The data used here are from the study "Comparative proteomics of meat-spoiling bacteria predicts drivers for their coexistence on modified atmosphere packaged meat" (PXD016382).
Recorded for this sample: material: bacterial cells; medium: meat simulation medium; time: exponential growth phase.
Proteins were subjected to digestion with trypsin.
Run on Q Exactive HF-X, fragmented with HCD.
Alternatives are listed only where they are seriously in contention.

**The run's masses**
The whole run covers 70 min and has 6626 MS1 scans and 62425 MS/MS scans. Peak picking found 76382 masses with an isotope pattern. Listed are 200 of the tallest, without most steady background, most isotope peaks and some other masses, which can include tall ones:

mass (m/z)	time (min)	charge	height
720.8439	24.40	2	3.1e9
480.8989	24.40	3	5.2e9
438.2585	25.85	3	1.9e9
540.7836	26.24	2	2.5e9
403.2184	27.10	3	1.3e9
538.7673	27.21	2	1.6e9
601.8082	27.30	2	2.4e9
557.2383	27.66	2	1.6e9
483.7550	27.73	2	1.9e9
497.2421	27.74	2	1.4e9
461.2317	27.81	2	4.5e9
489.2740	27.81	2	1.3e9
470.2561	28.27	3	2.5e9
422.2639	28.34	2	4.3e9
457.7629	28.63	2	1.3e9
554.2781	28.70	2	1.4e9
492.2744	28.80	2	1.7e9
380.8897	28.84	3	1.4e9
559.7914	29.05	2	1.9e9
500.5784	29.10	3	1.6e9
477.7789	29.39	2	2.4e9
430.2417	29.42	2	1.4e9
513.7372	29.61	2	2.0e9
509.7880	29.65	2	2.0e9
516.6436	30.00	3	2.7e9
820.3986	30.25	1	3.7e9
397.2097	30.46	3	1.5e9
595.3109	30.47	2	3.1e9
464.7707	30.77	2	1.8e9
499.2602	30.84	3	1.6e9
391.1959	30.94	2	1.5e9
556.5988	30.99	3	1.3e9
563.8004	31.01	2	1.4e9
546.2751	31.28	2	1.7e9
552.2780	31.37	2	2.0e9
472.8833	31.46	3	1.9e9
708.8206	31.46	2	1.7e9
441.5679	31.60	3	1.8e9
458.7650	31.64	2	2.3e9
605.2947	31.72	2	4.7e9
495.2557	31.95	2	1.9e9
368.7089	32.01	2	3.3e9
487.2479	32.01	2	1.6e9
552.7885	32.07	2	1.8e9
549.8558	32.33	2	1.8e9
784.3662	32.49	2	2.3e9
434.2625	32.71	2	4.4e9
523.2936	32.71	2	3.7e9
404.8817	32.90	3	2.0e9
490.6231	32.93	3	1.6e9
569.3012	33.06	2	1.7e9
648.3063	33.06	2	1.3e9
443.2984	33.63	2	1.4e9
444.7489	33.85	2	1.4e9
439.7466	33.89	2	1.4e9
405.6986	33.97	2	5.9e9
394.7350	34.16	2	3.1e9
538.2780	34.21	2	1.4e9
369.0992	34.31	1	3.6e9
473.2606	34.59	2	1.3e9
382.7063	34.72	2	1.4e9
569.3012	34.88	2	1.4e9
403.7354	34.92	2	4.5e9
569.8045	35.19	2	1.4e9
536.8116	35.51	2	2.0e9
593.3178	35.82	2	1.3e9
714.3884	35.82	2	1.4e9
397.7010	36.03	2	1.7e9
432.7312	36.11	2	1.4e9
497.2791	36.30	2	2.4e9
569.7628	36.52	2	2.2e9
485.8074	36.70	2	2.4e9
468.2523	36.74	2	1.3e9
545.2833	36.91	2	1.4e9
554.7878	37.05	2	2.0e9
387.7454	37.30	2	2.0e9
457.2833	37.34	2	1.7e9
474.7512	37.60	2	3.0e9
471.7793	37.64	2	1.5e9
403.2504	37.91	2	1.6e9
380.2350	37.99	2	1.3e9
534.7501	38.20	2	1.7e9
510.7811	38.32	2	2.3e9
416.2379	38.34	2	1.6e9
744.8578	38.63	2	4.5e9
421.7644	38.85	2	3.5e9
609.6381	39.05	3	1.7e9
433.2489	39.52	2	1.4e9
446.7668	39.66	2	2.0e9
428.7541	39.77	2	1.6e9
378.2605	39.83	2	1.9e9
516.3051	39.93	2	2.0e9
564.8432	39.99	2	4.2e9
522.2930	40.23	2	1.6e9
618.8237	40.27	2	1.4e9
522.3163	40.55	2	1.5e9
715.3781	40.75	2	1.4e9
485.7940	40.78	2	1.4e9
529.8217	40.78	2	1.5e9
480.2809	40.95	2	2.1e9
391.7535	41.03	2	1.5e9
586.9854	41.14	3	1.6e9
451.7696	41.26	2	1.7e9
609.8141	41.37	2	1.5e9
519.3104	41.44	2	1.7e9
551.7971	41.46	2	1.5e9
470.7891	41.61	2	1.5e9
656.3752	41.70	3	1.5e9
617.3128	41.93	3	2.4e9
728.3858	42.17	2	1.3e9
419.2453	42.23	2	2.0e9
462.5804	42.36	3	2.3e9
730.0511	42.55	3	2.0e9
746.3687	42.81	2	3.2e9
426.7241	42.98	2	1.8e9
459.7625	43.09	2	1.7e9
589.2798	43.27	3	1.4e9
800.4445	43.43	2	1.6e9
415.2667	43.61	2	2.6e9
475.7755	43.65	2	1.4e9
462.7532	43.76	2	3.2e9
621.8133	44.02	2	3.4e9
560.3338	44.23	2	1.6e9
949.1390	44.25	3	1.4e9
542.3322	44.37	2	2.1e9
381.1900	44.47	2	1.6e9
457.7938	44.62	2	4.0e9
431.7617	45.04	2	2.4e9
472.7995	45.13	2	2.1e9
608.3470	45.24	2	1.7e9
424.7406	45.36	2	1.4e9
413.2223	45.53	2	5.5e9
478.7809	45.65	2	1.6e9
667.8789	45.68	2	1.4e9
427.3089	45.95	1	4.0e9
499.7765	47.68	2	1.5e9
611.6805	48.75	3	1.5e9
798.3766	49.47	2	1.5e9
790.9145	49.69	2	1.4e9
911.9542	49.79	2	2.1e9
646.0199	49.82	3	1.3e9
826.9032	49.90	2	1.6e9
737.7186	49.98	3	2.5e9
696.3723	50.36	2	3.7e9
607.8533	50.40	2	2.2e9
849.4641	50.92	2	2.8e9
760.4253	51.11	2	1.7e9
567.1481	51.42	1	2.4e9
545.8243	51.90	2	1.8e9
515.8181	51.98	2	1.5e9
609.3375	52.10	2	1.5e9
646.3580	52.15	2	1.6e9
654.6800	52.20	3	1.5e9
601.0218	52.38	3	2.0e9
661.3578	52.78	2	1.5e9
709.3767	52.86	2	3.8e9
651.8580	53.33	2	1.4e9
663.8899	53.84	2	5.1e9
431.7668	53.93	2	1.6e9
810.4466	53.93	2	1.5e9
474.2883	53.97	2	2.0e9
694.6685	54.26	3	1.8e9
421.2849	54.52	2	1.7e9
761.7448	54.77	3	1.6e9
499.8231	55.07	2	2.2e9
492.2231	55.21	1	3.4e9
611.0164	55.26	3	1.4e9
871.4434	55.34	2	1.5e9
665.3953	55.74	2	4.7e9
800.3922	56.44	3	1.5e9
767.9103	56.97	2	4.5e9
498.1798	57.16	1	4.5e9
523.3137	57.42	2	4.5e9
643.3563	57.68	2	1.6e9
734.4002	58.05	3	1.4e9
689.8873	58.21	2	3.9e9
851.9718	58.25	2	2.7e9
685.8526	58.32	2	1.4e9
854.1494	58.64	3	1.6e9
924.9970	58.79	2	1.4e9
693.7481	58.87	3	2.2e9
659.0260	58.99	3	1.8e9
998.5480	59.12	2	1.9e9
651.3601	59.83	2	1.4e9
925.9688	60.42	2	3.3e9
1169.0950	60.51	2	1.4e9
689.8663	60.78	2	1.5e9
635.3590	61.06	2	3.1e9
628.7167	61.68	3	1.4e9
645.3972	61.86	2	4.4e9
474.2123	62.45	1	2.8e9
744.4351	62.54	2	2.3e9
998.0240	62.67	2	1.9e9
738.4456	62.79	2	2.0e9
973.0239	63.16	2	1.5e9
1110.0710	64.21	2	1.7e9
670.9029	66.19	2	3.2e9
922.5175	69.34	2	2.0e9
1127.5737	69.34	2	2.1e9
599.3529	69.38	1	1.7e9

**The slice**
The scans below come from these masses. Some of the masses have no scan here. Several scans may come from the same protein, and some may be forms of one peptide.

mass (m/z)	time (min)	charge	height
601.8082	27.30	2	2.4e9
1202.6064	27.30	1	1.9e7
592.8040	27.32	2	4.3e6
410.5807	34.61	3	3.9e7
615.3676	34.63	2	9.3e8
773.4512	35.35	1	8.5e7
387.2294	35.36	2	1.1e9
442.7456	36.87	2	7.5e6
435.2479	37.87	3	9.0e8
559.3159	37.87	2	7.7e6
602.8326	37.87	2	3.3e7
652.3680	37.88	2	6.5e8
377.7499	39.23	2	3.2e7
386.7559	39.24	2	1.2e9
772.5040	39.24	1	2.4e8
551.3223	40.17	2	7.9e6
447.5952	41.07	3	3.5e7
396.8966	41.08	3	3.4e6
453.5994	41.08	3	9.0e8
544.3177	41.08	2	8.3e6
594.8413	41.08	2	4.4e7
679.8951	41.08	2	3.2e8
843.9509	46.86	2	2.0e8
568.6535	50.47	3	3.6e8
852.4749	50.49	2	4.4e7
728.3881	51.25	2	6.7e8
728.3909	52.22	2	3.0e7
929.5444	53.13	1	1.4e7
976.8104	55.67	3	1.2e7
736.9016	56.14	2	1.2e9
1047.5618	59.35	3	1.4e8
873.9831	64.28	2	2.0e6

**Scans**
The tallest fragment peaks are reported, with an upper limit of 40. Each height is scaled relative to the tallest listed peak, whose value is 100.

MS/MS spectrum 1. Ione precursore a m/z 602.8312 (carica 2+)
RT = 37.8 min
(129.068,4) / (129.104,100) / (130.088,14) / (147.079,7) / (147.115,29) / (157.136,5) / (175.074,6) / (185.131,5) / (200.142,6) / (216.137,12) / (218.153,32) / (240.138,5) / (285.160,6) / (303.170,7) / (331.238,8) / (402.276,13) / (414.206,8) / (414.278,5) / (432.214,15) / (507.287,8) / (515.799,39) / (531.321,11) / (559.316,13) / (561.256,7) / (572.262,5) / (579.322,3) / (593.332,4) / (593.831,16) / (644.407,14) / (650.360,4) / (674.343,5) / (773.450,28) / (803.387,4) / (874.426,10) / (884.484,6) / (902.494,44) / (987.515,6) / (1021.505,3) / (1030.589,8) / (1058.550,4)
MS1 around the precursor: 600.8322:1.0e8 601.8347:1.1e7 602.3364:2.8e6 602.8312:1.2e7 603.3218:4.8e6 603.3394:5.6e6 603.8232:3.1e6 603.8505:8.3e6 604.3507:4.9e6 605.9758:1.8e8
ID: SSKEEIEALAK [0.99]
Source protein: Large ribosomal subunit protein uL10 (rplJ, A0AAW9JVB0)
Fragment matches: y1-H2O+ at 129.104; y1-NH3+ at 130.088; a2+ at 147.079; y1+ at 147.115; int. AL-CO at 157.136; b2+ at 175.074; int. AL at 185.131; y2-H2O+ at 200.142; int. SK at 216.137; y2+ at 218.153; b3-H2O+ at 285.160; b3+ at 303.170; y3+ at 331.238; y4+ at 402.276; b4-H2O+ at 414.206; b4+ at 432.214; y9-NH3++ at 507.287; y9++ at 515.799; y5+ at 531.321; y10++ at 559.316; b5+ at 561.256; precursor-H2O++ at 593.831; y6+ at 644.407; b6+ at 674.343; y7+ at 773.450; b7+ at 803.387; b8+ at 874.426; y8-H2O+ at 884.484; y8+ at 902.494; b9+ at 987.515; y9+ at 1030.589; b10+ at 1058.550

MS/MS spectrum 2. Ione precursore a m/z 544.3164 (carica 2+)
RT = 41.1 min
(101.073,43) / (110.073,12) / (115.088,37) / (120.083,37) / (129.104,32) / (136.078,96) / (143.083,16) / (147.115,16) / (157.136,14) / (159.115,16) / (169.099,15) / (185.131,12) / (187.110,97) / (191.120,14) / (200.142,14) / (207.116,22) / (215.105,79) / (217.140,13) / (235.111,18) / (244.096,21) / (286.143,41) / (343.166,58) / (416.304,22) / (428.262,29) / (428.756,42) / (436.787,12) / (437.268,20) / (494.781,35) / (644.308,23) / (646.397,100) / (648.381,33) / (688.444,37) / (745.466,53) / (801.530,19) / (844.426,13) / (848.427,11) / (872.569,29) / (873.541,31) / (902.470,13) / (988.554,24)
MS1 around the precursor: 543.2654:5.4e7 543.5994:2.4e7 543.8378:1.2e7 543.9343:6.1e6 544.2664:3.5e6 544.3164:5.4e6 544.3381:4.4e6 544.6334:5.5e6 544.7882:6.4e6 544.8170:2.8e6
ID: VDQVTELRK [0.99]
Source protein: Large ribosomal subunit protein uL10 (rplJ, A0AAW9JVB0)
Fragment matches: Q immonium at 101.073; y1-H2O+ at 129.104; y1+ at 147.115; a2+ at 187.110; b2+ at 215.105; int. DQ at 244.096; b3+ at 343.166; y3+ at 416.304; y7-H2O++ at 428.262; y7-NH3++ at 428.756; y7++ at 437.268; y8++ at 494.781; y5+ at 646.397; y6+ at 745.466; y8+ at 988.554

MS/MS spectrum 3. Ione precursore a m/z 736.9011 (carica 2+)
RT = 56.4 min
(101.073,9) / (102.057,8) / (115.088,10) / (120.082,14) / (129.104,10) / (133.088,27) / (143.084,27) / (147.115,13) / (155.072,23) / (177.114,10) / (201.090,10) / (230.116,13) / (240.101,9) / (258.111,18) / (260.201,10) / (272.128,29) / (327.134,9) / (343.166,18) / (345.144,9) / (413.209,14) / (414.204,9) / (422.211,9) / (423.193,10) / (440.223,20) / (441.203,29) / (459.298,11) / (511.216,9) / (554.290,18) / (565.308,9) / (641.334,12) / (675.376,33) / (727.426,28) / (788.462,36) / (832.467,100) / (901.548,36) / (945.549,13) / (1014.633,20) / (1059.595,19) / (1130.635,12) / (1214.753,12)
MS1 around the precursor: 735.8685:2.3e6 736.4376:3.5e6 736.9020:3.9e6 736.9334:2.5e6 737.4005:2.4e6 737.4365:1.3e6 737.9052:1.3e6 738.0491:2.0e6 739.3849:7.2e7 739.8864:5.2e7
ID: AAEAANLPGLGDVFK [0.99]
Source protein: Large ribosomal subunit protein uL10 (rplJ, A0AAW9JVB0)
Fragment matches: E immonium at 102.057; a2+ at 115.088; F immonium at 120.082; y1-H2O+ at 129.104; b2+ at 143.084; y1+ at 147.115; b3+ at 272.128; b4+ at 343.166; b5+ at 414.204; int. PGLGD at 440.223; b6-NH3+ at 511.216; y5+ at 565.308; b7+ at 641.334; y8+ at 832.467; y9+ at 945.549; y10+ at 1059.595; y11+ at 1130.635
Probably co-isolated: QESLLLLSEAQLK (2+), giving b2+ at 258.111; y2+ at 260.201; b3+ at 345.144; y4+ at 459.298; y6+ at 675.376; y7+ at 788.462; y8+ at 901.548; y9+ at 1014.633; y11+ at 1214.753

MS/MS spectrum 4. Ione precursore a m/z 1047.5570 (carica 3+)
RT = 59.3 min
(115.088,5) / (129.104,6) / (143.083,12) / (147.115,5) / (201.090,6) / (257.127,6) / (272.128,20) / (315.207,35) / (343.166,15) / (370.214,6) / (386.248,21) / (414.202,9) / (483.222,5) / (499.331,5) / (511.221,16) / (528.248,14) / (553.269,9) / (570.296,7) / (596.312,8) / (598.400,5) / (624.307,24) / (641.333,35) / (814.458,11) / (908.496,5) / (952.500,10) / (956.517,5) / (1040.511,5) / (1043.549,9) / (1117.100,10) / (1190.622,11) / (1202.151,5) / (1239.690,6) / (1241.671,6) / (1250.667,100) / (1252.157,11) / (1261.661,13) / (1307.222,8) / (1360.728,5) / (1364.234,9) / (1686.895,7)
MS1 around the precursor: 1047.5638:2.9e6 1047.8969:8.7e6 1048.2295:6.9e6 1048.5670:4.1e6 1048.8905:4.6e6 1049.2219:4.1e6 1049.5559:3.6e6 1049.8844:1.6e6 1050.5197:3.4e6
Against scan 3, this peptide measures about 1667.86 Da heavier. Shared peaks include that scan's b2+, b3+, b4+, b5+, b7+ and y1+.
ID: AAEAANLPGLGDVFKGPTAVAFSNEDVIAPAK [0.99]
Source protein: Large ribosomal subunit protein uL10 (rplJ, A0AAW9JVB0)
Fragment matches: a2+ at 115.088; y1-H2O+ at 129.104; b2+ at 143.083; y1+ at 147.115; int. AE at 201.090; int. AAN at 257.127; b3+ at 272.128; y3+ at 315.207; b4+ at 343.166; int. AANL at 370.214; y4+ at 386.248; b5+ at 414.202; y5+ at 499.331; b6-NH3+ at 511.221; b6+ at 528.248; y6+ at 598.400; b7-NH3+ at 624.307; b7+ at 641.333; b10+ at 908.496; y9+ at 956.517; y10+ at 1043.549; y22++ at 1117.100; y11+ at 1190.622; y24++ at 1202.151; y25-H2O++ at 1241.671; y25++ at 1250.667; y12+ at 1261.661; y26++ at 1307.222; y13+ at 1360.728; y27++ at 1364.234; y17+ at 1686.895

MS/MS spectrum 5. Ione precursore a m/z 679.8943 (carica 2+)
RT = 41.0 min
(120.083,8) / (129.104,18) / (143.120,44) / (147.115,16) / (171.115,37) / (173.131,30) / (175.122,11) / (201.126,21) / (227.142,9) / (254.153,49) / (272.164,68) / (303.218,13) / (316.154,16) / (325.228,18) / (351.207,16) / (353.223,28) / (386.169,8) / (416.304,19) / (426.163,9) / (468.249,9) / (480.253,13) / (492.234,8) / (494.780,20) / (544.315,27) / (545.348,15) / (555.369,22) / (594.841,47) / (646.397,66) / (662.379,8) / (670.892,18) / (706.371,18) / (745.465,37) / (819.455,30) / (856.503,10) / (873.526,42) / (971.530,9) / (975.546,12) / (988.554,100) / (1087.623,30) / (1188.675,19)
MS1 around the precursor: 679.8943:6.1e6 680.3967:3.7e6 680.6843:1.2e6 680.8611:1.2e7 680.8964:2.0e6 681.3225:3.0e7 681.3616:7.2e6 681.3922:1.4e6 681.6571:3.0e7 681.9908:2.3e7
Compared with scan 2, the neutral mass is about 271.16 Da heavier. The two peak together, so the shorter may have broken off the longer in the ion source. Recurring here: scan 2's y1+, y3+, y5+, y6+, y8+ and y8++.
ID: GLTVDQVTELRK [0.99]
Source protein: Large ribosomal subunit protein uL10 (rplJ, A0AAW9JVB0)
Fragment matches: y1-H2O+ at 129.104; a2+ at 143.120; y1+ at 147.115; b2+ at 171.115; int. TV-CO at 173.131; int. TV at 201.126; b3-H2O+ at 254.153; b3+ at 272.164; y2+ at 303.218; int. TVD at 316.154; b4-H2O+ at 353.223; y3+ at 416.304; b5-H2O+ at 468.249; y8++ at 494.780; y9++ at 544.315; y4+ at 545.348; y10++ at 594.841; y5+ at 646.397; precursor-H2O++ at 670.892; y6+ at 745.465; y7-NH3+ at 856.503; y7+ at 873.526; y8-NH3+ at 971.530; y8+ at 988.554; y9+ at 1087.623; y10+ at 1188.675

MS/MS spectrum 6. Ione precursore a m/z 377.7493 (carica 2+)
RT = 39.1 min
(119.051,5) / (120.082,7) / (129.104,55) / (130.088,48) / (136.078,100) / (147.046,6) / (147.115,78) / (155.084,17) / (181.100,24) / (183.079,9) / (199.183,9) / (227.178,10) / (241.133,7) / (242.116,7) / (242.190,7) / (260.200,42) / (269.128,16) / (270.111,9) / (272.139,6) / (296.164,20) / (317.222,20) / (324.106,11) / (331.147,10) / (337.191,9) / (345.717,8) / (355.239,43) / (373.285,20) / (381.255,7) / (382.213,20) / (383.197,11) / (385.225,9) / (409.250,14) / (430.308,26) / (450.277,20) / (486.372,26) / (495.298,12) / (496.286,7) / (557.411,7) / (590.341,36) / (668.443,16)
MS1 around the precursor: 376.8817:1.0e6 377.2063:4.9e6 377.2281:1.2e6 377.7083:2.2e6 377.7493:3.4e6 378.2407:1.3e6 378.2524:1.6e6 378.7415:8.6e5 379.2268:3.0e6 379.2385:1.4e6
ID: NT(-18.01)ALIIK [0.90]
Source protein: Large ribosomal subunit protein uL10 (rplJ, A0AAW9JVB0)
Fragment matches: y1-H2O+ at 129.104; y1-NH3+ at 130.088; y1+ at 147.115; a3+ at 241.133; y2-H2O+ at 242.190; y2+ at 260.200; b3+ at 269.128; y3+ at 373.285; int. T(-18.01)ALI at 381.255; b4+ at 382.213; y4+ at 486.372; b5+ at 495.298; y5+ at 557.411

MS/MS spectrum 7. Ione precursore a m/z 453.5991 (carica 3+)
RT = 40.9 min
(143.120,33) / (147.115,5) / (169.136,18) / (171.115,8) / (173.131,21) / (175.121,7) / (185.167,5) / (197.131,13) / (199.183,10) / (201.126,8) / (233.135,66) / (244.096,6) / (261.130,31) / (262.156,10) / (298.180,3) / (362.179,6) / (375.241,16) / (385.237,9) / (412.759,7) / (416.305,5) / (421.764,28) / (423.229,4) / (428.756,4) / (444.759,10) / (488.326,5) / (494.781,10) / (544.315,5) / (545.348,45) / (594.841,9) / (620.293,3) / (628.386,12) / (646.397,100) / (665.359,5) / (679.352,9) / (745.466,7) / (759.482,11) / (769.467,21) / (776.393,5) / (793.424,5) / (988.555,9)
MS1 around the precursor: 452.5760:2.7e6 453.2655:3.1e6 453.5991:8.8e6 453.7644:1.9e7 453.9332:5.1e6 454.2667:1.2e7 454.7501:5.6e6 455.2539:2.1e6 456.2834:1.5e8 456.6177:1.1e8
The same neutral mass as scan 5, in a different charge state and at about the same time. Recurring here: that scan's y3+, y4+, y5+, y6+, y8+, y8++, y9++ and y10++.
ID: GLTVDQVTELRK [0.99]
Source protein: Large ribosomal subunit protein uL10 (rplJ, A0AAW9JVB0)
Fragment matches: a2+ at 143.120; y1+ at 147.115; b2+ at 171.115; int. TV-CO at 173.131; int. TV at 201.126; int. DQ at 244.096; y3+ at 416.305; y7-NH3++ at 428.756; y8++ at 494.781; y9++ at 544.315; y4+ at 545.348; y10++ at 594.841; y5-H2O+ at 628.386; y5+ at 646.397; y6+ at 745.466; y8+ at 988.555

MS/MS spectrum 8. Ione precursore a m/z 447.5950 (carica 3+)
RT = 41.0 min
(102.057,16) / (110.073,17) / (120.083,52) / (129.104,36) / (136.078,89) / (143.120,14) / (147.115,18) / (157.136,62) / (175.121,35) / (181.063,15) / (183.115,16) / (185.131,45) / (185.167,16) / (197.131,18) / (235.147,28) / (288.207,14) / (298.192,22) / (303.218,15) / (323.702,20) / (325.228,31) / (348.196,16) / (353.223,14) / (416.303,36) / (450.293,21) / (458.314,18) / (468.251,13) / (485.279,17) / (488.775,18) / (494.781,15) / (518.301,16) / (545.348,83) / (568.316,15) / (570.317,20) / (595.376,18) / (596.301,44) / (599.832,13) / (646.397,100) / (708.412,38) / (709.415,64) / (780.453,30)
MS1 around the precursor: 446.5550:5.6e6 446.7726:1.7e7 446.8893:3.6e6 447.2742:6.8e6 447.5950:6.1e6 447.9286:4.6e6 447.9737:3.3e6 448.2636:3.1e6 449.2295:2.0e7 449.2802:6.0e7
Compared with scan 5, this peptide measures about 18.01 Da lighter. Recurring here: that scan's y1+, y2+, y3+, y4+, y5+ and y8++.
ID: GLT(-18.01)VDQVTELRK [0.75]; else GLTVD(-18.01)QVTELRK [0.10]; else another sequence or form [0.15]
The doubt is over which residue is modified.
Source protein: Large ribosomal subunit protein uL10 (rplJ, A0AAW9JVB0)
Fragment matches (first sequence): E immonium at 102.057; y1-H2O+ at 129.104; a2+ at 143.120; y1+ at 147.115; y2+ at 303.218; y5++ at 323.702; a4+ at 325.228; b4+ at 353.223; y3+ at 416.303; b5+ at 468.251; y8++ at 494.781; y4+ at 545.348; y5+ at 646.397

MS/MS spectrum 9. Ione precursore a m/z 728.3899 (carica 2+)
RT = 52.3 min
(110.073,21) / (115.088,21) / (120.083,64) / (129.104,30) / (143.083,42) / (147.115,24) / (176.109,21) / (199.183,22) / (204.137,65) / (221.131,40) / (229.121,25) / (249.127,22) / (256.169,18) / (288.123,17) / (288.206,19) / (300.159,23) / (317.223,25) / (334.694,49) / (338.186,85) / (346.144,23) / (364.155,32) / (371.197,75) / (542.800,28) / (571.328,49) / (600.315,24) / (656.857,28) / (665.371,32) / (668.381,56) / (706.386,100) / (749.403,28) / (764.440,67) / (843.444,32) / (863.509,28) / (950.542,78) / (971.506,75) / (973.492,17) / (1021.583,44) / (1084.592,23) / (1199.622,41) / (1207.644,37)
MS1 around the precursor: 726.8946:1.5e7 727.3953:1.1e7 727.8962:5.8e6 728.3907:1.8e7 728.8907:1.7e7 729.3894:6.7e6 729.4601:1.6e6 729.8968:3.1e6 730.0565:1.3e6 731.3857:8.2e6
ID: FTDAASVVIVDYR [0.99]
Source protein: Large ribosomal subunit protein uL10 (rplJ, A0AAW9JVB0)
Fragment matches: F immonium at 120.083; a2+ at 221.131; b2+ at 249.127; int. TDA at 288.123; y2+ at 338.186; b3-H2O+ at 346.144; b3+ at 364.155; y5+ at 665.371; y6+ at 764.440; y7+ at 863.509; y8+ at 950.542; y9+ at 1021.583; y11+ at 1207.644

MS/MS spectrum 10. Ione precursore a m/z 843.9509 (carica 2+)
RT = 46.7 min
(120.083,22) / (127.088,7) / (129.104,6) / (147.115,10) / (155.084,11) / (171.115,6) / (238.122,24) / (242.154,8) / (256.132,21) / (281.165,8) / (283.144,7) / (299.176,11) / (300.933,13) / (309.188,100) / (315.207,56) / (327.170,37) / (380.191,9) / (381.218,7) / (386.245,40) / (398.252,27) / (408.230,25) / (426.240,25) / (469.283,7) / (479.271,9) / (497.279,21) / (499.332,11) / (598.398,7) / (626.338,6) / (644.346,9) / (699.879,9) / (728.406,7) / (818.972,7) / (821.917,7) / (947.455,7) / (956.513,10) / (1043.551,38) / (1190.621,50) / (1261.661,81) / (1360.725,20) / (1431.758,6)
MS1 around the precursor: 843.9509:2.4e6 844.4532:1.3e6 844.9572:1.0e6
Relative to scan 4, this peptide measures about 1453.76 Da lighter. Recurring here: that scan's y4+, y5+, y6+, y9+, y10+, y11+, y12+ and y13+.
ID: GPTAVAFSNEDVIAPAK [0.99]
Source protein: Large ribosomal subunit protein uL10 (rplJ, A0AAW9JVB0)
Fragment matches: F immonium at 120.083; a2+ at 127.088; y1-H2O+ at 129.104; y1+ at 147.115; b2+ at 155.084; int. AV at 171.115; b3-H2O+ at 238.122; int. AVA at 242.154; b3+ at 256.132; a4+ at 299.176; y3+ at 315.207; b4+ at 327.170; y4+ at 386.245; b5-H2O+ at 408.230; b5+ at 426.240; a6+ at 469.283; b6-H2O+ at 479.271; b6+ at 497.279; y5+ at 499.332; y6+ at 598.398; b7-H2O+ at 626.338; b7+ at 644.346; y9+ at 956.513; y10+ at 1043.551; y11+ at 1190.621; y12+ at 1261.661; y13+ at 1360.725; y14+ at 1431.758

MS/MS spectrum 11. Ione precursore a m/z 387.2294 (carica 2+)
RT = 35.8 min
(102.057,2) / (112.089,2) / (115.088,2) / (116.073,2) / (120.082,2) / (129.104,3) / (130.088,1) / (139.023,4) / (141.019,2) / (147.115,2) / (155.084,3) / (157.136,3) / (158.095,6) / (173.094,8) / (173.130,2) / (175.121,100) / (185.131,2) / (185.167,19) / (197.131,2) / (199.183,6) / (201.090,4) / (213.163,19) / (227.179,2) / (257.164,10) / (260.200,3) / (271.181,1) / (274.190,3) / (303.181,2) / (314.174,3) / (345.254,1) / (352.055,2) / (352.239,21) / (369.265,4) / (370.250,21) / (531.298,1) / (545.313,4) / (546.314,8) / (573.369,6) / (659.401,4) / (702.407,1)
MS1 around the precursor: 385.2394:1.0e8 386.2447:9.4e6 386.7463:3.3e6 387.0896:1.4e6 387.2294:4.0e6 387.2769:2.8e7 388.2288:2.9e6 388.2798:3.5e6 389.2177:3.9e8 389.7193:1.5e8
ID: AEALEIK [0.90]
Source protein: Large ribosomal subunit protein uL10 (rplJ, A0AAW9JVB0)
Fragment matches: E immonium at 102.057; y1-H2O+ at 129.104; y1-NH3+ at 130.088; y1+ at 147.115; a2+ at 173.094; b2+ at 201.090; y2+ at 260.200; y5+ at 573.369; y6+ at 702.407

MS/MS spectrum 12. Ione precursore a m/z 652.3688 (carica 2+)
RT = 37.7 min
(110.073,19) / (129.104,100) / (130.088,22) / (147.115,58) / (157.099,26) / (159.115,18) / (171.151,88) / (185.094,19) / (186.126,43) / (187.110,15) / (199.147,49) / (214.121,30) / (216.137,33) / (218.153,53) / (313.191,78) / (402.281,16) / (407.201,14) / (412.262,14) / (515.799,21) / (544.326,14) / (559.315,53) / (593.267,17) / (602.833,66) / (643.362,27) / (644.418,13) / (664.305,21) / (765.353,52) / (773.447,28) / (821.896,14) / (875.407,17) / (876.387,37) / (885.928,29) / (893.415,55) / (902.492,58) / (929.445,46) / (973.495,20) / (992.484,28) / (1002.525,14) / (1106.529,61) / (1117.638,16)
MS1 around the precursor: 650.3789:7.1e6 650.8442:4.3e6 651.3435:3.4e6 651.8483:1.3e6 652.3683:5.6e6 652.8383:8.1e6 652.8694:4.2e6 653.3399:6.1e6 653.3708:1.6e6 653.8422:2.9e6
Compared with scan 1, the neutral mass is about 99.08 Da heavier. The two peak together, so the shorter may have broken off the longer in the ion source. Shared peaks include that scan's y1+, y2+, y7+, y8+, y9++ and y10++. Moved by the same mass: that scan's b8+ to 973.495 (b9+ here).
ID: VSSKEEIEALAK [0.99]
Source protein: Large ribosomal subunit protein uL10 (rplJ, A0AAW9JVB0)
Fragment matches: y1-H2O+ at 129.104; y1-NH3+ at 130.088; y1+ at 147.115; a2+ at 159.115; b2+ at 187.110; y2+ at 218.153; y9++ at 515.799; y10++ at 559.315; y11++ at 602.833; precursor-H2O++ at 643.362; y7+ at 773.447; y8+ at 902.492; b9+ at 973.495

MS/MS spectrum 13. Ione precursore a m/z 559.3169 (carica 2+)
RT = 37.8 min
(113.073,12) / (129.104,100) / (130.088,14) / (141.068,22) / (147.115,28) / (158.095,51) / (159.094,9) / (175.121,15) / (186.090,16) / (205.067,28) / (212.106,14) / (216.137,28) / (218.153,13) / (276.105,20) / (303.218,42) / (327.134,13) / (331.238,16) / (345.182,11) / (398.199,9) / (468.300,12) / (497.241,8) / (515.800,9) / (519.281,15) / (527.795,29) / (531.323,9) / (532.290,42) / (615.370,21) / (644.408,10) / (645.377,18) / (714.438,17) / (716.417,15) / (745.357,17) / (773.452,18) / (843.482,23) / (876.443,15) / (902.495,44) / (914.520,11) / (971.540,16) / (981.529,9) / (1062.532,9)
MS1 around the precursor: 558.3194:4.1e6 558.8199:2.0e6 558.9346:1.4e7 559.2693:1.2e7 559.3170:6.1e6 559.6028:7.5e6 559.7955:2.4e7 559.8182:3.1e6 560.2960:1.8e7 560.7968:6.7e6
Compared with scan 1, this peptide measures about 87.03 Da lighter. The two peak together, so the shorter may have broken off the longer in the ion source. The peaks in common include that scan's y1+, y2+, y3+, y5+, y6+, y7+, y8+ and y9++. Moved by the same mass: that scan's b3+ to 216.137 (b2+ here), b4+ to 345.182 (b3+ here).
ID: SKEEIEALAK [0.99]
Source protein: Large ribosomal subunit protein uL10 (rplJ, A0AAW9JVB0)
Fragment matches: y1-H2O+ at 129.104; y1-NH3+ at 130.088; y1+ at 147.115; b2+ at 216.137; y2+ at 218.153; y3+ at 331.238; b3+ at 345.182; y9++ at 515.800; y5+ at 531.323; y6+ at 644.408; y7+ at 773.452; y8+ at 902.495

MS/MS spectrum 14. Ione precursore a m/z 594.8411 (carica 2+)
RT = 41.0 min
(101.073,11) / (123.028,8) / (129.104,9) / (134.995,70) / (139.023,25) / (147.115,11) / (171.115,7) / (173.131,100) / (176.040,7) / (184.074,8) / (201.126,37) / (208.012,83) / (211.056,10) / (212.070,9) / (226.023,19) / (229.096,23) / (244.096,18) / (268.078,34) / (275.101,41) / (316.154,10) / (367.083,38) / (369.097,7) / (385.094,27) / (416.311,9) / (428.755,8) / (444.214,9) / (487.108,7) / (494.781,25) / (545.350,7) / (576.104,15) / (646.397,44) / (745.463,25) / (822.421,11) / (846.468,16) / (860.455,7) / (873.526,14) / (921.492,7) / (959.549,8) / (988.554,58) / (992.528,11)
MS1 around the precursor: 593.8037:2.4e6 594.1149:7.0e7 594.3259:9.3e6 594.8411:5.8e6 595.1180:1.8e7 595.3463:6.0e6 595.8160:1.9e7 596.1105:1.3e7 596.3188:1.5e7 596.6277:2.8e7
Compared with scan 2, the neutral mass is about 101.05 Da heavier. The two peak together, so the shorter may have broken off the longer in the ion source. Shared peaks include scan 2's y1+, y5+, y6+, y8+ and y8++. Shifted by that mass: that scan's b2+ to 316.154 (b3+ here), b3+ to 444.214 (b4+ here).
ID: TVDQVTELRK [0.99]
Source protein: Large ribosomal subunit protein uL10 (rplJ, A0AAW9JVB0)
Fragment matches: Q immonium at 101.073; y1-H2O+ at 129.104; y1+ at 147.115; a2+ at 173.131; b2+ at 201.126; b3+ at 316.154; y7-NH3++ at 428.755; b4+ at 444.214; y8++ at 494.781; y4+ at 545.350; y5+ at 646.397; y6+ at 745.463; y7+ at 873.526; y8+ at 988.554

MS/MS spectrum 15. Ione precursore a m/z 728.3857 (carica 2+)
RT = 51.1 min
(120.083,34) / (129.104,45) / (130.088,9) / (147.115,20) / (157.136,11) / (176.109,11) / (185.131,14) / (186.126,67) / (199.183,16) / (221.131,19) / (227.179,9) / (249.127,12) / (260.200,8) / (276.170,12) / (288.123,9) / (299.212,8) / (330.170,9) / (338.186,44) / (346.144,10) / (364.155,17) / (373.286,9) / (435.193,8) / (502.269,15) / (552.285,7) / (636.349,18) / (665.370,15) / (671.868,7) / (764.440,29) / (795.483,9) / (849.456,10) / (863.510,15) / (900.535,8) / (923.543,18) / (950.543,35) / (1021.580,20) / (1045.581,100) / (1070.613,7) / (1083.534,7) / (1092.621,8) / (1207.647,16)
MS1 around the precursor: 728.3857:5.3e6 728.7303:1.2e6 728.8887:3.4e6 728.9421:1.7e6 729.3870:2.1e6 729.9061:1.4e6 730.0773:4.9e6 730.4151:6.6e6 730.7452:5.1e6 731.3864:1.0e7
The same precursor as scan 9. Shared peaks include scan 9's b3+, y2+, y5+, y6+, y7+, y8+, y9+ and y11+.
ID: FTDAASVVIVDYR [0.99]
Source protein: Large ribosomal subunit protein uL10 (rplJ, A0AAW9JVB0)
Fragment matches: F immonium at 120.083; a2+ at 221.131; b2+ at 249.127; int. TDA at 288.123; y2+ at 338.186; b3-H2O+ at 346.144; b3+ at 364.155; b4+ at 435.193; y4+ at 552.285; y5+ at 665.370; y6+ at 764.440; y7+ at 863.510; y8+ at 950.543; y9+ at 1021.580; y10+ at 1092.621; y11+ at 1207.647

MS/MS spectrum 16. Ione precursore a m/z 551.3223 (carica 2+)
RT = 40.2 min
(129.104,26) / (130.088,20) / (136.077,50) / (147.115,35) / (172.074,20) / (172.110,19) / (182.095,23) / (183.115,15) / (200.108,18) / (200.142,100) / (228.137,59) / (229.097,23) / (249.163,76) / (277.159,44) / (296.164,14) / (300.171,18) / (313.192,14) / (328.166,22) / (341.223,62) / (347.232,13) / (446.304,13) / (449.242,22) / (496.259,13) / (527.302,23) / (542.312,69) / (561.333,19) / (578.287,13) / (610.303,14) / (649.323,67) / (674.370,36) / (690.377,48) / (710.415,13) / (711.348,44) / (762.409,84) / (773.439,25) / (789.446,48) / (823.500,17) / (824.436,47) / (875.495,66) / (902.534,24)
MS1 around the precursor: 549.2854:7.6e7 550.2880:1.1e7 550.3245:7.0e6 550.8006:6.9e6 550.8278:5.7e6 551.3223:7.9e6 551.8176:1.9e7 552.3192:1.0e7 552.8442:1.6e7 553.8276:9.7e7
ID: QAIVEDVTVK [0.90]
Source protein: Large ribosomal subunit protein uL10 (rplJ, A0AAW9JVB0)
Fragment matches: y1-H2O+ at 129.104; y1-NH3+ at 130.088; y1+ at 147.115; a2+ at 172.110; b2-H2O+ at 182.095; b2+ at 200.108; b3-NH3+ at 296.164; b3+ at 313.192; y3+ at 347.232; y4+ at 446.304; precursor-H2O++ at 542.312; y5+ at 561.333; y6+ at 690.377; y7+ at 789.446; y8+ at 902.534
Probably co-isolated: NLLIAESQSK (2+), giving b2+ at 228.137; b3+ at 341.223; y4+ at 449.242; y5+ at 578.287; y6+ at 649.323; y7+ at 762.409; y8+ at 875.495

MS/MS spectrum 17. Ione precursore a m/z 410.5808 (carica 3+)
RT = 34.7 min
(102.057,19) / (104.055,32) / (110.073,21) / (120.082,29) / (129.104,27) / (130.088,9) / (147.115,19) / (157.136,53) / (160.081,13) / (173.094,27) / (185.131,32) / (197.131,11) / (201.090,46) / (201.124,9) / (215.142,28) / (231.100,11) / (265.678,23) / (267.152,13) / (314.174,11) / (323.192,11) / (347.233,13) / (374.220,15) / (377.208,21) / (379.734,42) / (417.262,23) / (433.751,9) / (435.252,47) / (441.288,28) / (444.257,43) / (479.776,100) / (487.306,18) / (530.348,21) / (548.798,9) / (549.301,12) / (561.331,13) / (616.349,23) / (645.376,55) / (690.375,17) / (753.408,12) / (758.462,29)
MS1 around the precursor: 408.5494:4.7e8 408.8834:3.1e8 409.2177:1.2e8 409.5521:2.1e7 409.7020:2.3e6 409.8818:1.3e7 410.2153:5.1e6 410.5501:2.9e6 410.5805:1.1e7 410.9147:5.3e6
Compared with scan 16, this peptide measures about 128.09 Da heavier. Recurring here: scan 16's y1+, y3+, y5+ and y6+. Shifted by that mass: scan 16's b3+ to 441.288 (b4+ here).
ID: KQAIVEDVTVK [0.90]
Source protein: Large ribosomal subunit protein uL10 (rplJ, A0AAW9JVB0)
Fragment matches: E immonium at 102.057; b2-H2O++ at 120.082; y1-H2O+ at 129.104; y1-NH3+ at 130.088; y1+ at 147.115; y4-NH3++ at 215.142; y3+ at 347.233; b4+ at 441.288; y5+ at 561.331; y6+ at 690.375

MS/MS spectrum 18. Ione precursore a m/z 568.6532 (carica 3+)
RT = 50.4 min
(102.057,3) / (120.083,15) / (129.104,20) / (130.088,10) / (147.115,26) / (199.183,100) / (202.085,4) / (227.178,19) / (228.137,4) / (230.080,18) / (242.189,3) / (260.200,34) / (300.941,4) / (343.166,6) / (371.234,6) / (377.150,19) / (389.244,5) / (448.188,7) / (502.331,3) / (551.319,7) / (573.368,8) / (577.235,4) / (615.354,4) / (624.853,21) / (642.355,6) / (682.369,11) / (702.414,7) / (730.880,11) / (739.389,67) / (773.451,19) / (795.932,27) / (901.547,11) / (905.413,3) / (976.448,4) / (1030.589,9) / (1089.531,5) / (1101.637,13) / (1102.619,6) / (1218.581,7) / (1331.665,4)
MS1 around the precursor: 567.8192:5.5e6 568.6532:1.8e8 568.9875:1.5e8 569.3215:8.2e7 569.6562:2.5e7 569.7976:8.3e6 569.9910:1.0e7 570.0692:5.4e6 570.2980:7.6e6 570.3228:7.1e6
Relative to scan 11, the neutral mass is about 930.49 Da heavier. Recurring here: that scan's y1+, y2+, y5+ and y6+.
ID: IINDFAEKAEALEIK [0.99]
Source protein: Large ribosomal subunit protein uL10 (rplJ, A0AAW9JVB0)
Fragment matches: E immonium at 102.057; F immonium at 120.083; y1-H2O+ at 129.104; y1-NH3+ at 130.088; y1+ at 147.115; a2+ at 199.183; int. ND-CO at 202.085; b2+ at 227.178; int. IN at 228.137; int. ND at 230.080; y2-H2O+ at 242.189; y2+ at 260.200; int. IND at 343.166; y3-H2O+ at 371.234; int. NDF at 377.150; y3+ at 389.244; int. NDFA at 448.188; y4+ at 502.331; y10++ at 551.319; y5+ at 573.368; y11++ at 624.853; y12++ at 682.369; y6+ at 702.414; y13-NH3++ at 730.880; y13++ at 739.389; y7+ at 773.451; y14++ at 795.932; y8+ at 901.547; y9+ at 1030.589; y10+ at 1101.637

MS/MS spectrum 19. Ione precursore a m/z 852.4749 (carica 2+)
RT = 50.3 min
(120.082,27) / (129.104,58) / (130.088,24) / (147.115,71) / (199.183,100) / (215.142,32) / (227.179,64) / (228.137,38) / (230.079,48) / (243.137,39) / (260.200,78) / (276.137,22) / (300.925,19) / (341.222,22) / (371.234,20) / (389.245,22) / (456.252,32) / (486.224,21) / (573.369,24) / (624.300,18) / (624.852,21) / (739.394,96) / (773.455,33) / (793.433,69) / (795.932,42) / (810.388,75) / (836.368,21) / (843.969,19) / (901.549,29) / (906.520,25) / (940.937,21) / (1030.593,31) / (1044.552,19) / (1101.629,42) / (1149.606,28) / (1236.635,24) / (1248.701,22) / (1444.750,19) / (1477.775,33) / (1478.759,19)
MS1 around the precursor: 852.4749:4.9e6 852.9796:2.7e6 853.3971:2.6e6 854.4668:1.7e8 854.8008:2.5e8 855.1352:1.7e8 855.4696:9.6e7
Same neutral mass as scan 18, in a different charge state and at about the same time. Shared peaks include scan 18's y5+, y7+, y8+, y9+, y10+, y11++, y13++ and y14++.
ID: IINDFAEKAEALEIK [0.99]
Source protein: Large ribosomal subunit protein uL10 (rplJ, A0AAW9JVB0)
Fragment matches: F immonium at 120.082; y1-H2O+ at 129.104; y1-NH3+ at 130.088; y1+ at 147.115; a2+ at 199.183; int. LE-CO at 215.142; b2+ at 227.179; int. IN at 228.137; int. ND at 230.079; int. LE at 243.137; y2+ at 260.200; b3+ at 341.222; y3-H2O+ at 371.234; y3+ at 389.245; b4+ at 456.252; y5+ at 573.369; y11++ at 624.852; y13++ at 739.394; y7+ at 773.455; y14++ at 795.932; precursor-NH3++ at 843.969; y8+ at 901.549; y9+ at 1030.593; y10+ at 1101.629; y11+ at 1248.701; b13+ at 1444.750; y13+ at 1477.775

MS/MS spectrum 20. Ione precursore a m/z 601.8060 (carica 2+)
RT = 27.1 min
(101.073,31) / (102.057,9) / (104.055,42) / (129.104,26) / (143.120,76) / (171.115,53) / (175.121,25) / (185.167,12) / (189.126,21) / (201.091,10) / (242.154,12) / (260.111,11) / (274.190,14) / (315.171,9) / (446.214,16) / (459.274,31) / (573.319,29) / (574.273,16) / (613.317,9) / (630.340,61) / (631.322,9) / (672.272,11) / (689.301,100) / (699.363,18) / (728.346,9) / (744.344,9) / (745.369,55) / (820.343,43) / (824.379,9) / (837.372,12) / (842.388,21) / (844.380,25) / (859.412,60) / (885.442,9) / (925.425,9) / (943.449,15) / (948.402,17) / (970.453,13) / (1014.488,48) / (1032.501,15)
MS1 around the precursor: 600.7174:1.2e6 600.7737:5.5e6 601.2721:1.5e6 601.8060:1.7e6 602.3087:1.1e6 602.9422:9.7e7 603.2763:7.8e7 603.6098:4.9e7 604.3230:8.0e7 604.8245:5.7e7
ID: AVAEQKEEEVA [0.90]
Source protein: Large ribosomal subunit protein uL10 (rplJ, A0AAW9JVB0)
Fragment matches: Q immonium at 101.073; E immonium at 102.057; a2+ at 143.120; b2+ at 171.115; y2+ at 189.126; b3+ at 242.154; b8+ at 885.442; y8-H2O+ at 943.449; b9+ at 1014.488; y9+ at 1032.501
Probably co-isolated: KGEMQDMQNNGNGQVR (3+), giving y1+ at 175.121; y2+ at 274.190; b3+ at 315.171; b4+ at 446.214; y4+ at 459.274; y5+ at 573.319; b5+ at 574.273; y6+ at 630.340; b6+ at 689.301; b7+ at 820.343; b8+ at 948.402

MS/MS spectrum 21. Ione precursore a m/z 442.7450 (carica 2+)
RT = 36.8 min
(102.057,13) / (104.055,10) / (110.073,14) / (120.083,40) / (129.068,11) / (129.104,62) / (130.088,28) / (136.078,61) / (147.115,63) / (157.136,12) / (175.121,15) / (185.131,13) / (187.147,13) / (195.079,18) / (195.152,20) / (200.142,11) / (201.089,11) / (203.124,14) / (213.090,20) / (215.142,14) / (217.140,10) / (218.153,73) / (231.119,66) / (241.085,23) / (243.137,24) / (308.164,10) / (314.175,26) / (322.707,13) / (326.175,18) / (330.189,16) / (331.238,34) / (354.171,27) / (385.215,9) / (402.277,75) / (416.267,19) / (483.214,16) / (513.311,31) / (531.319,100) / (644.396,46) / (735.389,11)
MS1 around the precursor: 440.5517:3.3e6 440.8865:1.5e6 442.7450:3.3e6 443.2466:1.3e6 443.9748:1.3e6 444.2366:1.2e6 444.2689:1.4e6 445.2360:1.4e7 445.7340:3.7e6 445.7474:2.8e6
ID: E(-18.01)EIEALAK [0.45]; else EE(-18.01)IEALAK [0.45]
The doubt is over which residue is modified.
Source protein: Large ribosomal subunit protein uL10 (rplJ, A0AAW9JVB0)
Fragment matches (first sequence): E immonium at 102.057; y1-H2O+ at 129.104; y1-NH3+ at 130.088; y1+ at 147.115; int. AL-CO at 157.136; int. AL at 185.131; y2-H2O+ at 200.142; int. EA at 201.089; a2+ at 213.090; int. EI-CO at 215.142; y2+ at 218.153; b2+ at 241.085; int. EI at 243.137; int. IEA at 314.175; y6++ at 322.707; a3+ at 326.175; y3+ at 331.238; b3+ at 354.171; int. EALA at 385.215; y4+ at 402.277; b4+ at 483.214; y5-H2O+ at 513.311; y5+ at 531.319

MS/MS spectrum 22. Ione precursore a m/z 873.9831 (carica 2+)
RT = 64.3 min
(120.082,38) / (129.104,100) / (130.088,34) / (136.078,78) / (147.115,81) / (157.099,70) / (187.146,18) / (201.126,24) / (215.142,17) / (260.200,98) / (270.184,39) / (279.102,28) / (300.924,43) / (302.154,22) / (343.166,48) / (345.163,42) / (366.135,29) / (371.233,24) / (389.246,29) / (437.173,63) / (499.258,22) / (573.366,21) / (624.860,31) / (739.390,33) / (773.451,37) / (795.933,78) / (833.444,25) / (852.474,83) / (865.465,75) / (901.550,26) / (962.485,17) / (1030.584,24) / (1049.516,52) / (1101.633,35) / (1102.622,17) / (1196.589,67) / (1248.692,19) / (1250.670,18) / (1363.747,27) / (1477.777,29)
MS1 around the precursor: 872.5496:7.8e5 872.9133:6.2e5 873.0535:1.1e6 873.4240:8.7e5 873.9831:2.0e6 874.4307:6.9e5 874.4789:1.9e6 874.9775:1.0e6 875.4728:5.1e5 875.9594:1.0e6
Compared with scan 18, this peptide measures about 43.01 Da heavier. Shared peaks include scan 18's y5+, y7+, y8+, y9+, y10+, y11++, y13++ and y14++. Shifted by that mass: that scan's b2+ to 270.184.
ID: (+43.01)-IINDFAEKAEALEIK [0.85]; else another sequence or form [0.15]
Source protein: Large ribosomal subunit protein uL10 (rplJ, A0AAW9JVB0)
Fragment matches: F immonium at 120.082; a1+ at 129.104; y1-NH3+ at 130.088; y1+ at 147.115; b1+ at 157.099; y2+ at 260.200; b2+ at 270.184; int. IND at 343.166; y3-H2O+ at 371.233; y3+ at 389.246; b4+ at 499.258; y5+ at 573.366; y11++ at 624.860; y13++ at 739.390; y7+ at 773.451; y14++ at 795.933; precursor-NH3++ at 865.465; y8+ at 901.550; y9+ at 1030.584; y10+ at 1101.633; y11+ at 1248.692; y12+ at 1363.747; y13+ at 1477.777

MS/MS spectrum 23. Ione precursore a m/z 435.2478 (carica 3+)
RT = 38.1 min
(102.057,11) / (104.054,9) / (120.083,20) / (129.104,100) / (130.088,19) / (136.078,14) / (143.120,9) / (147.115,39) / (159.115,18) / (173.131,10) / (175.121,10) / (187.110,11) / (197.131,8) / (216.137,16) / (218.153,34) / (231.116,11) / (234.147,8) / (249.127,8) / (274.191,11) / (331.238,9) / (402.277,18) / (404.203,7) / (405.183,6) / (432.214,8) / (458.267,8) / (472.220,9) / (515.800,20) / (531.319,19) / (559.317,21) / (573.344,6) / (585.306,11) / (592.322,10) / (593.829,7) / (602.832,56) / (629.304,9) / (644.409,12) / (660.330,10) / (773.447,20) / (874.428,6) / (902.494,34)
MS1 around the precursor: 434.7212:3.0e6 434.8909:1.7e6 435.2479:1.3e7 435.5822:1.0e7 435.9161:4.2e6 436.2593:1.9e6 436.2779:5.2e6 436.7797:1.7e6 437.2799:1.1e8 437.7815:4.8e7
The same neutral mass as scan 12, in a different charge state and at about the same time. The peaks in common include scan 12's b2+, y1+, y2+, y7+, y8+, y9++, y10++ and y11++.
ID: VSSKEEIEALAK [0.99]
Source protein: Large ribosomal subunit protein uL10 (rplJ, A0AAW9JVB0)
Fragment matches: E immonium at 102.057; y1-H2O+ at 129.104; y1-NH3+ at 130.088; y1+ at 147.115; a2+ at 159.115; b2+ at 187.110; int. SK at 216.137; y2+ at 218.153; y3+ at 331.238; y4+ at 402.277; int. SSKE at 432.214; y9++ at 515.800; y5+ at 531.319; y10++ at 559.317; y11-H2O++ at 593.829; y11++ at 602.832; y6+ at 644.409; b6+ at 660.330; y7+ at 773.447; y8+ at 902.494

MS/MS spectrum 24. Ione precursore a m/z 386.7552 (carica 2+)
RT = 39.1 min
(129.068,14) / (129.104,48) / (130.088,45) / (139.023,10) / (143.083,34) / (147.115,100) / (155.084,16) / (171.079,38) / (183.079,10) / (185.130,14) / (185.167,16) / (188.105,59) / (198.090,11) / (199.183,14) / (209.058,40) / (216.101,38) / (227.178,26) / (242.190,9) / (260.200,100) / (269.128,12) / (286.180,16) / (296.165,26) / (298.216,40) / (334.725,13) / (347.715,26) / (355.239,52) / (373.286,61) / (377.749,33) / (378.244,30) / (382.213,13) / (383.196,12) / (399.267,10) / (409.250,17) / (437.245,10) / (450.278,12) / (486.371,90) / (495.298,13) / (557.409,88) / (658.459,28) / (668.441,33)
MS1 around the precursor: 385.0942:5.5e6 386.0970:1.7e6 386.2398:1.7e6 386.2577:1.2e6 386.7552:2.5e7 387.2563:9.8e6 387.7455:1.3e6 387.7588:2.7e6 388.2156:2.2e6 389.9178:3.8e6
Against scan 6, this peptide measures about 18.01 Da heavier. Recurring here: scan 6's y1+, y2+, y3+, y4+ and y5+.
ID: NTALIIK [0.99]
Source protein: Large ribosomal subunit protein uL10 (rplJ, A0AAW9JVB0)
Fragment matches: y1-H2O+ at 129.104; y1-NH3+ at 130.088; y1+ at 147.115; int. AL at 185.130; a2+ at 188.105; b2-H2O+ at 198.090; int. LI-CO at 199.183; b2+ at 216.101; int. LI at 227.178; y2-H2O+ at 242.190; y2+ at 260.200; b3-H2O+ at 269.128; int. TAL at 286.180; int. ALI at 298.216; y3+ at 373.286; precursor-H2O++ at 377.749; precursor-NH3++ at 378.244; b4-H2O+ at 382.213; b4-NH3+ at 383.196; int. TALI at 399.267; y4+ at 486.371; b5-H2O+ at 495.298; y5+ at 557.409; y6+ at 658.459

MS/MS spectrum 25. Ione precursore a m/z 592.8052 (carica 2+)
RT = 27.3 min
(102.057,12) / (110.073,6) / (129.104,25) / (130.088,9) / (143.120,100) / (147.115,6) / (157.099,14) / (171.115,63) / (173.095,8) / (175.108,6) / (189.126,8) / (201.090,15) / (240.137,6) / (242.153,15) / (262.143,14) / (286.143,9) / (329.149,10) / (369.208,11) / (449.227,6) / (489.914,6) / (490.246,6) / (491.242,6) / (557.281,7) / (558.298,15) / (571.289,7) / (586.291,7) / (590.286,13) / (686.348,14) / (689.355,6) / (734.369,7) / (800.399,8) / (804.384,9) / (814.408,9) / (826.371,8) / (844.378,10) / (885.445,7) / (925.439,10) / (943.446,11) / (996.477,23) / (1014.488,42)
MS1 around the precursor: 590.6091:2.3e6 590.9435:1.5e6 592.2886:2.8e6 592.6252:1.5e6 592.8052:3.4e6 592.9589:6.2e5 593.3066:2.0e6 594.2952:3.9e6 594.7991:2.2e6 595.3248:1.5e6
Against scan 20, the neutral mass is about 18.00 Da lighter. Shared peaks include that scan's b2+, b3+, b8+ and y2+. Shifted by that mass: scan 20's b9+ to 996.477, y9+ to 1014.488.
ID: AVAEQKEEE(-18.01)VA [0.85]; else another sequence or form [0.15]
Source protein: Large ribosomal subunit protein uL10 (rplJ, A0AAW9JVB0)
Fragment matches: E immonium at 102.057; a2+ at 143.120; b2+ at 171.115; int. AE-CO at 173.095; y2+ at 189.126; int. AE at 201.090; b3+ at 242.153; int. AEQ at 329.149; y10++ at 557.281; y6+ at 686.348; y7+ at 814.408; b8+ at 885.445; y8-H2O+ at 925.439; y8+ at 943.446; b9+ at 996.477; y9+ at 1014.488

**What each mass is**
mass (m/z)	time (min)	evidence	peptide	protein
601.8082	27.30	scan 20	AVAEQKEEEVA	rplJ
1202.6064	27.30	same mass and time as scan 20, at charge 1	AVAEQKEEEVA	rplJ
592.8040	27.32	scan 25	AVAEQKEEE(-18.01)VA	rplJ
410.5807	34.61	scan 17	KQAIVEDVTVK	rplJ
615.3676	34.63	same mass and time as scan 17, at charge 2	KQAIVEDVTVK	rplJ
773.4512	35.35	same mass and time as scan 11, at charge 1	AEALEIK	rplJ
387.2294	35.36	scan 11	AEALEIK	rplJ
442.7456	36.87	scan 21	E(-18.01)EIEALAK (site uncertain)	rplJ
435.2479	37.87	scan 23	VSSKEEIEALAK	rplJ
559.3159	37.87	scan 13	SKEEIEALAK	rplJ
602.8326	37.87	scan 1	SSKEEIEALAK	rplJ
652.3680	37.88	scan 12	VSSKEEIEALAK	rplJ
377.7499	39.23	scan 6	NT(-18.01)ALIIK	rplJ
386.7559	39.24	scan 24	NTALIIK	rplJ
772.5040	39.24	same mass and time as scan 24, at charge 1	NTALIIK	rplJ
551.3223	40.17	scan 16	QAIVEDVTVK	rplJ
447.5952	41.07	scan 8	GLT(-18.01)VDQVTELRK (site uncertain)	rplJ
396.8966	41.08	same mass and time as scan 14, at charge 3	TVDQVTELRK	rplJ
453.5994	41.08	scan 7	GLTVDQVTELRK	rplJ
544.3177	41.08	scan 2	VDQVTELRK	rplJ
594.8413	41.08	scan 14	TVDQVTELRK	rplJ
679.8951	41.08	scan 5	GLTVDQVTELRK	rplJ
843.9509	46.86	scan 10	GPTAVAFSNEDVIAPAK	rplJ
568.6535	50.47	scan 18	IINDFAEKAEALEIK	rplJ
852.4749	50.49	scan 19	IINDFAEKAEALEIK	rplJ
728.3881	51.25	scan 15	FTDAASVVIVDYR	rplJ
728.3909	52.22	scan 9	FTDAASVVIVDYR	rplJ
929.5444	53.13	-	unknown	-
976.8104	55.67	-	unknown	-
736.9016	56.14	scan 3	AAEAANLPGLGDVFK	rplJ
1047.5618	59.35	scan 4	AAEAANLPGLGDVFKGPTAVAFSNEDVIAPAK	rplJ
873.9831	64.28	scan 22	(+43.01)-IINDFAEKAEALEIK	rplJ

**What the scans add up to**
- Scans 1, 2, 3, 4, 5, 6, 7, 8, 9, 10, 11, 12, 13, 14, 15, 16, 17, 18, 19, 20, 21, 22, 23, 24 and 25: 17 peptides of Large ribosomal subunit protein uL10 (rplJ, A0AAW9JVB0). These scans cover residues 9-44, 64-110, 118-129 and 150-167 of its 167 residues.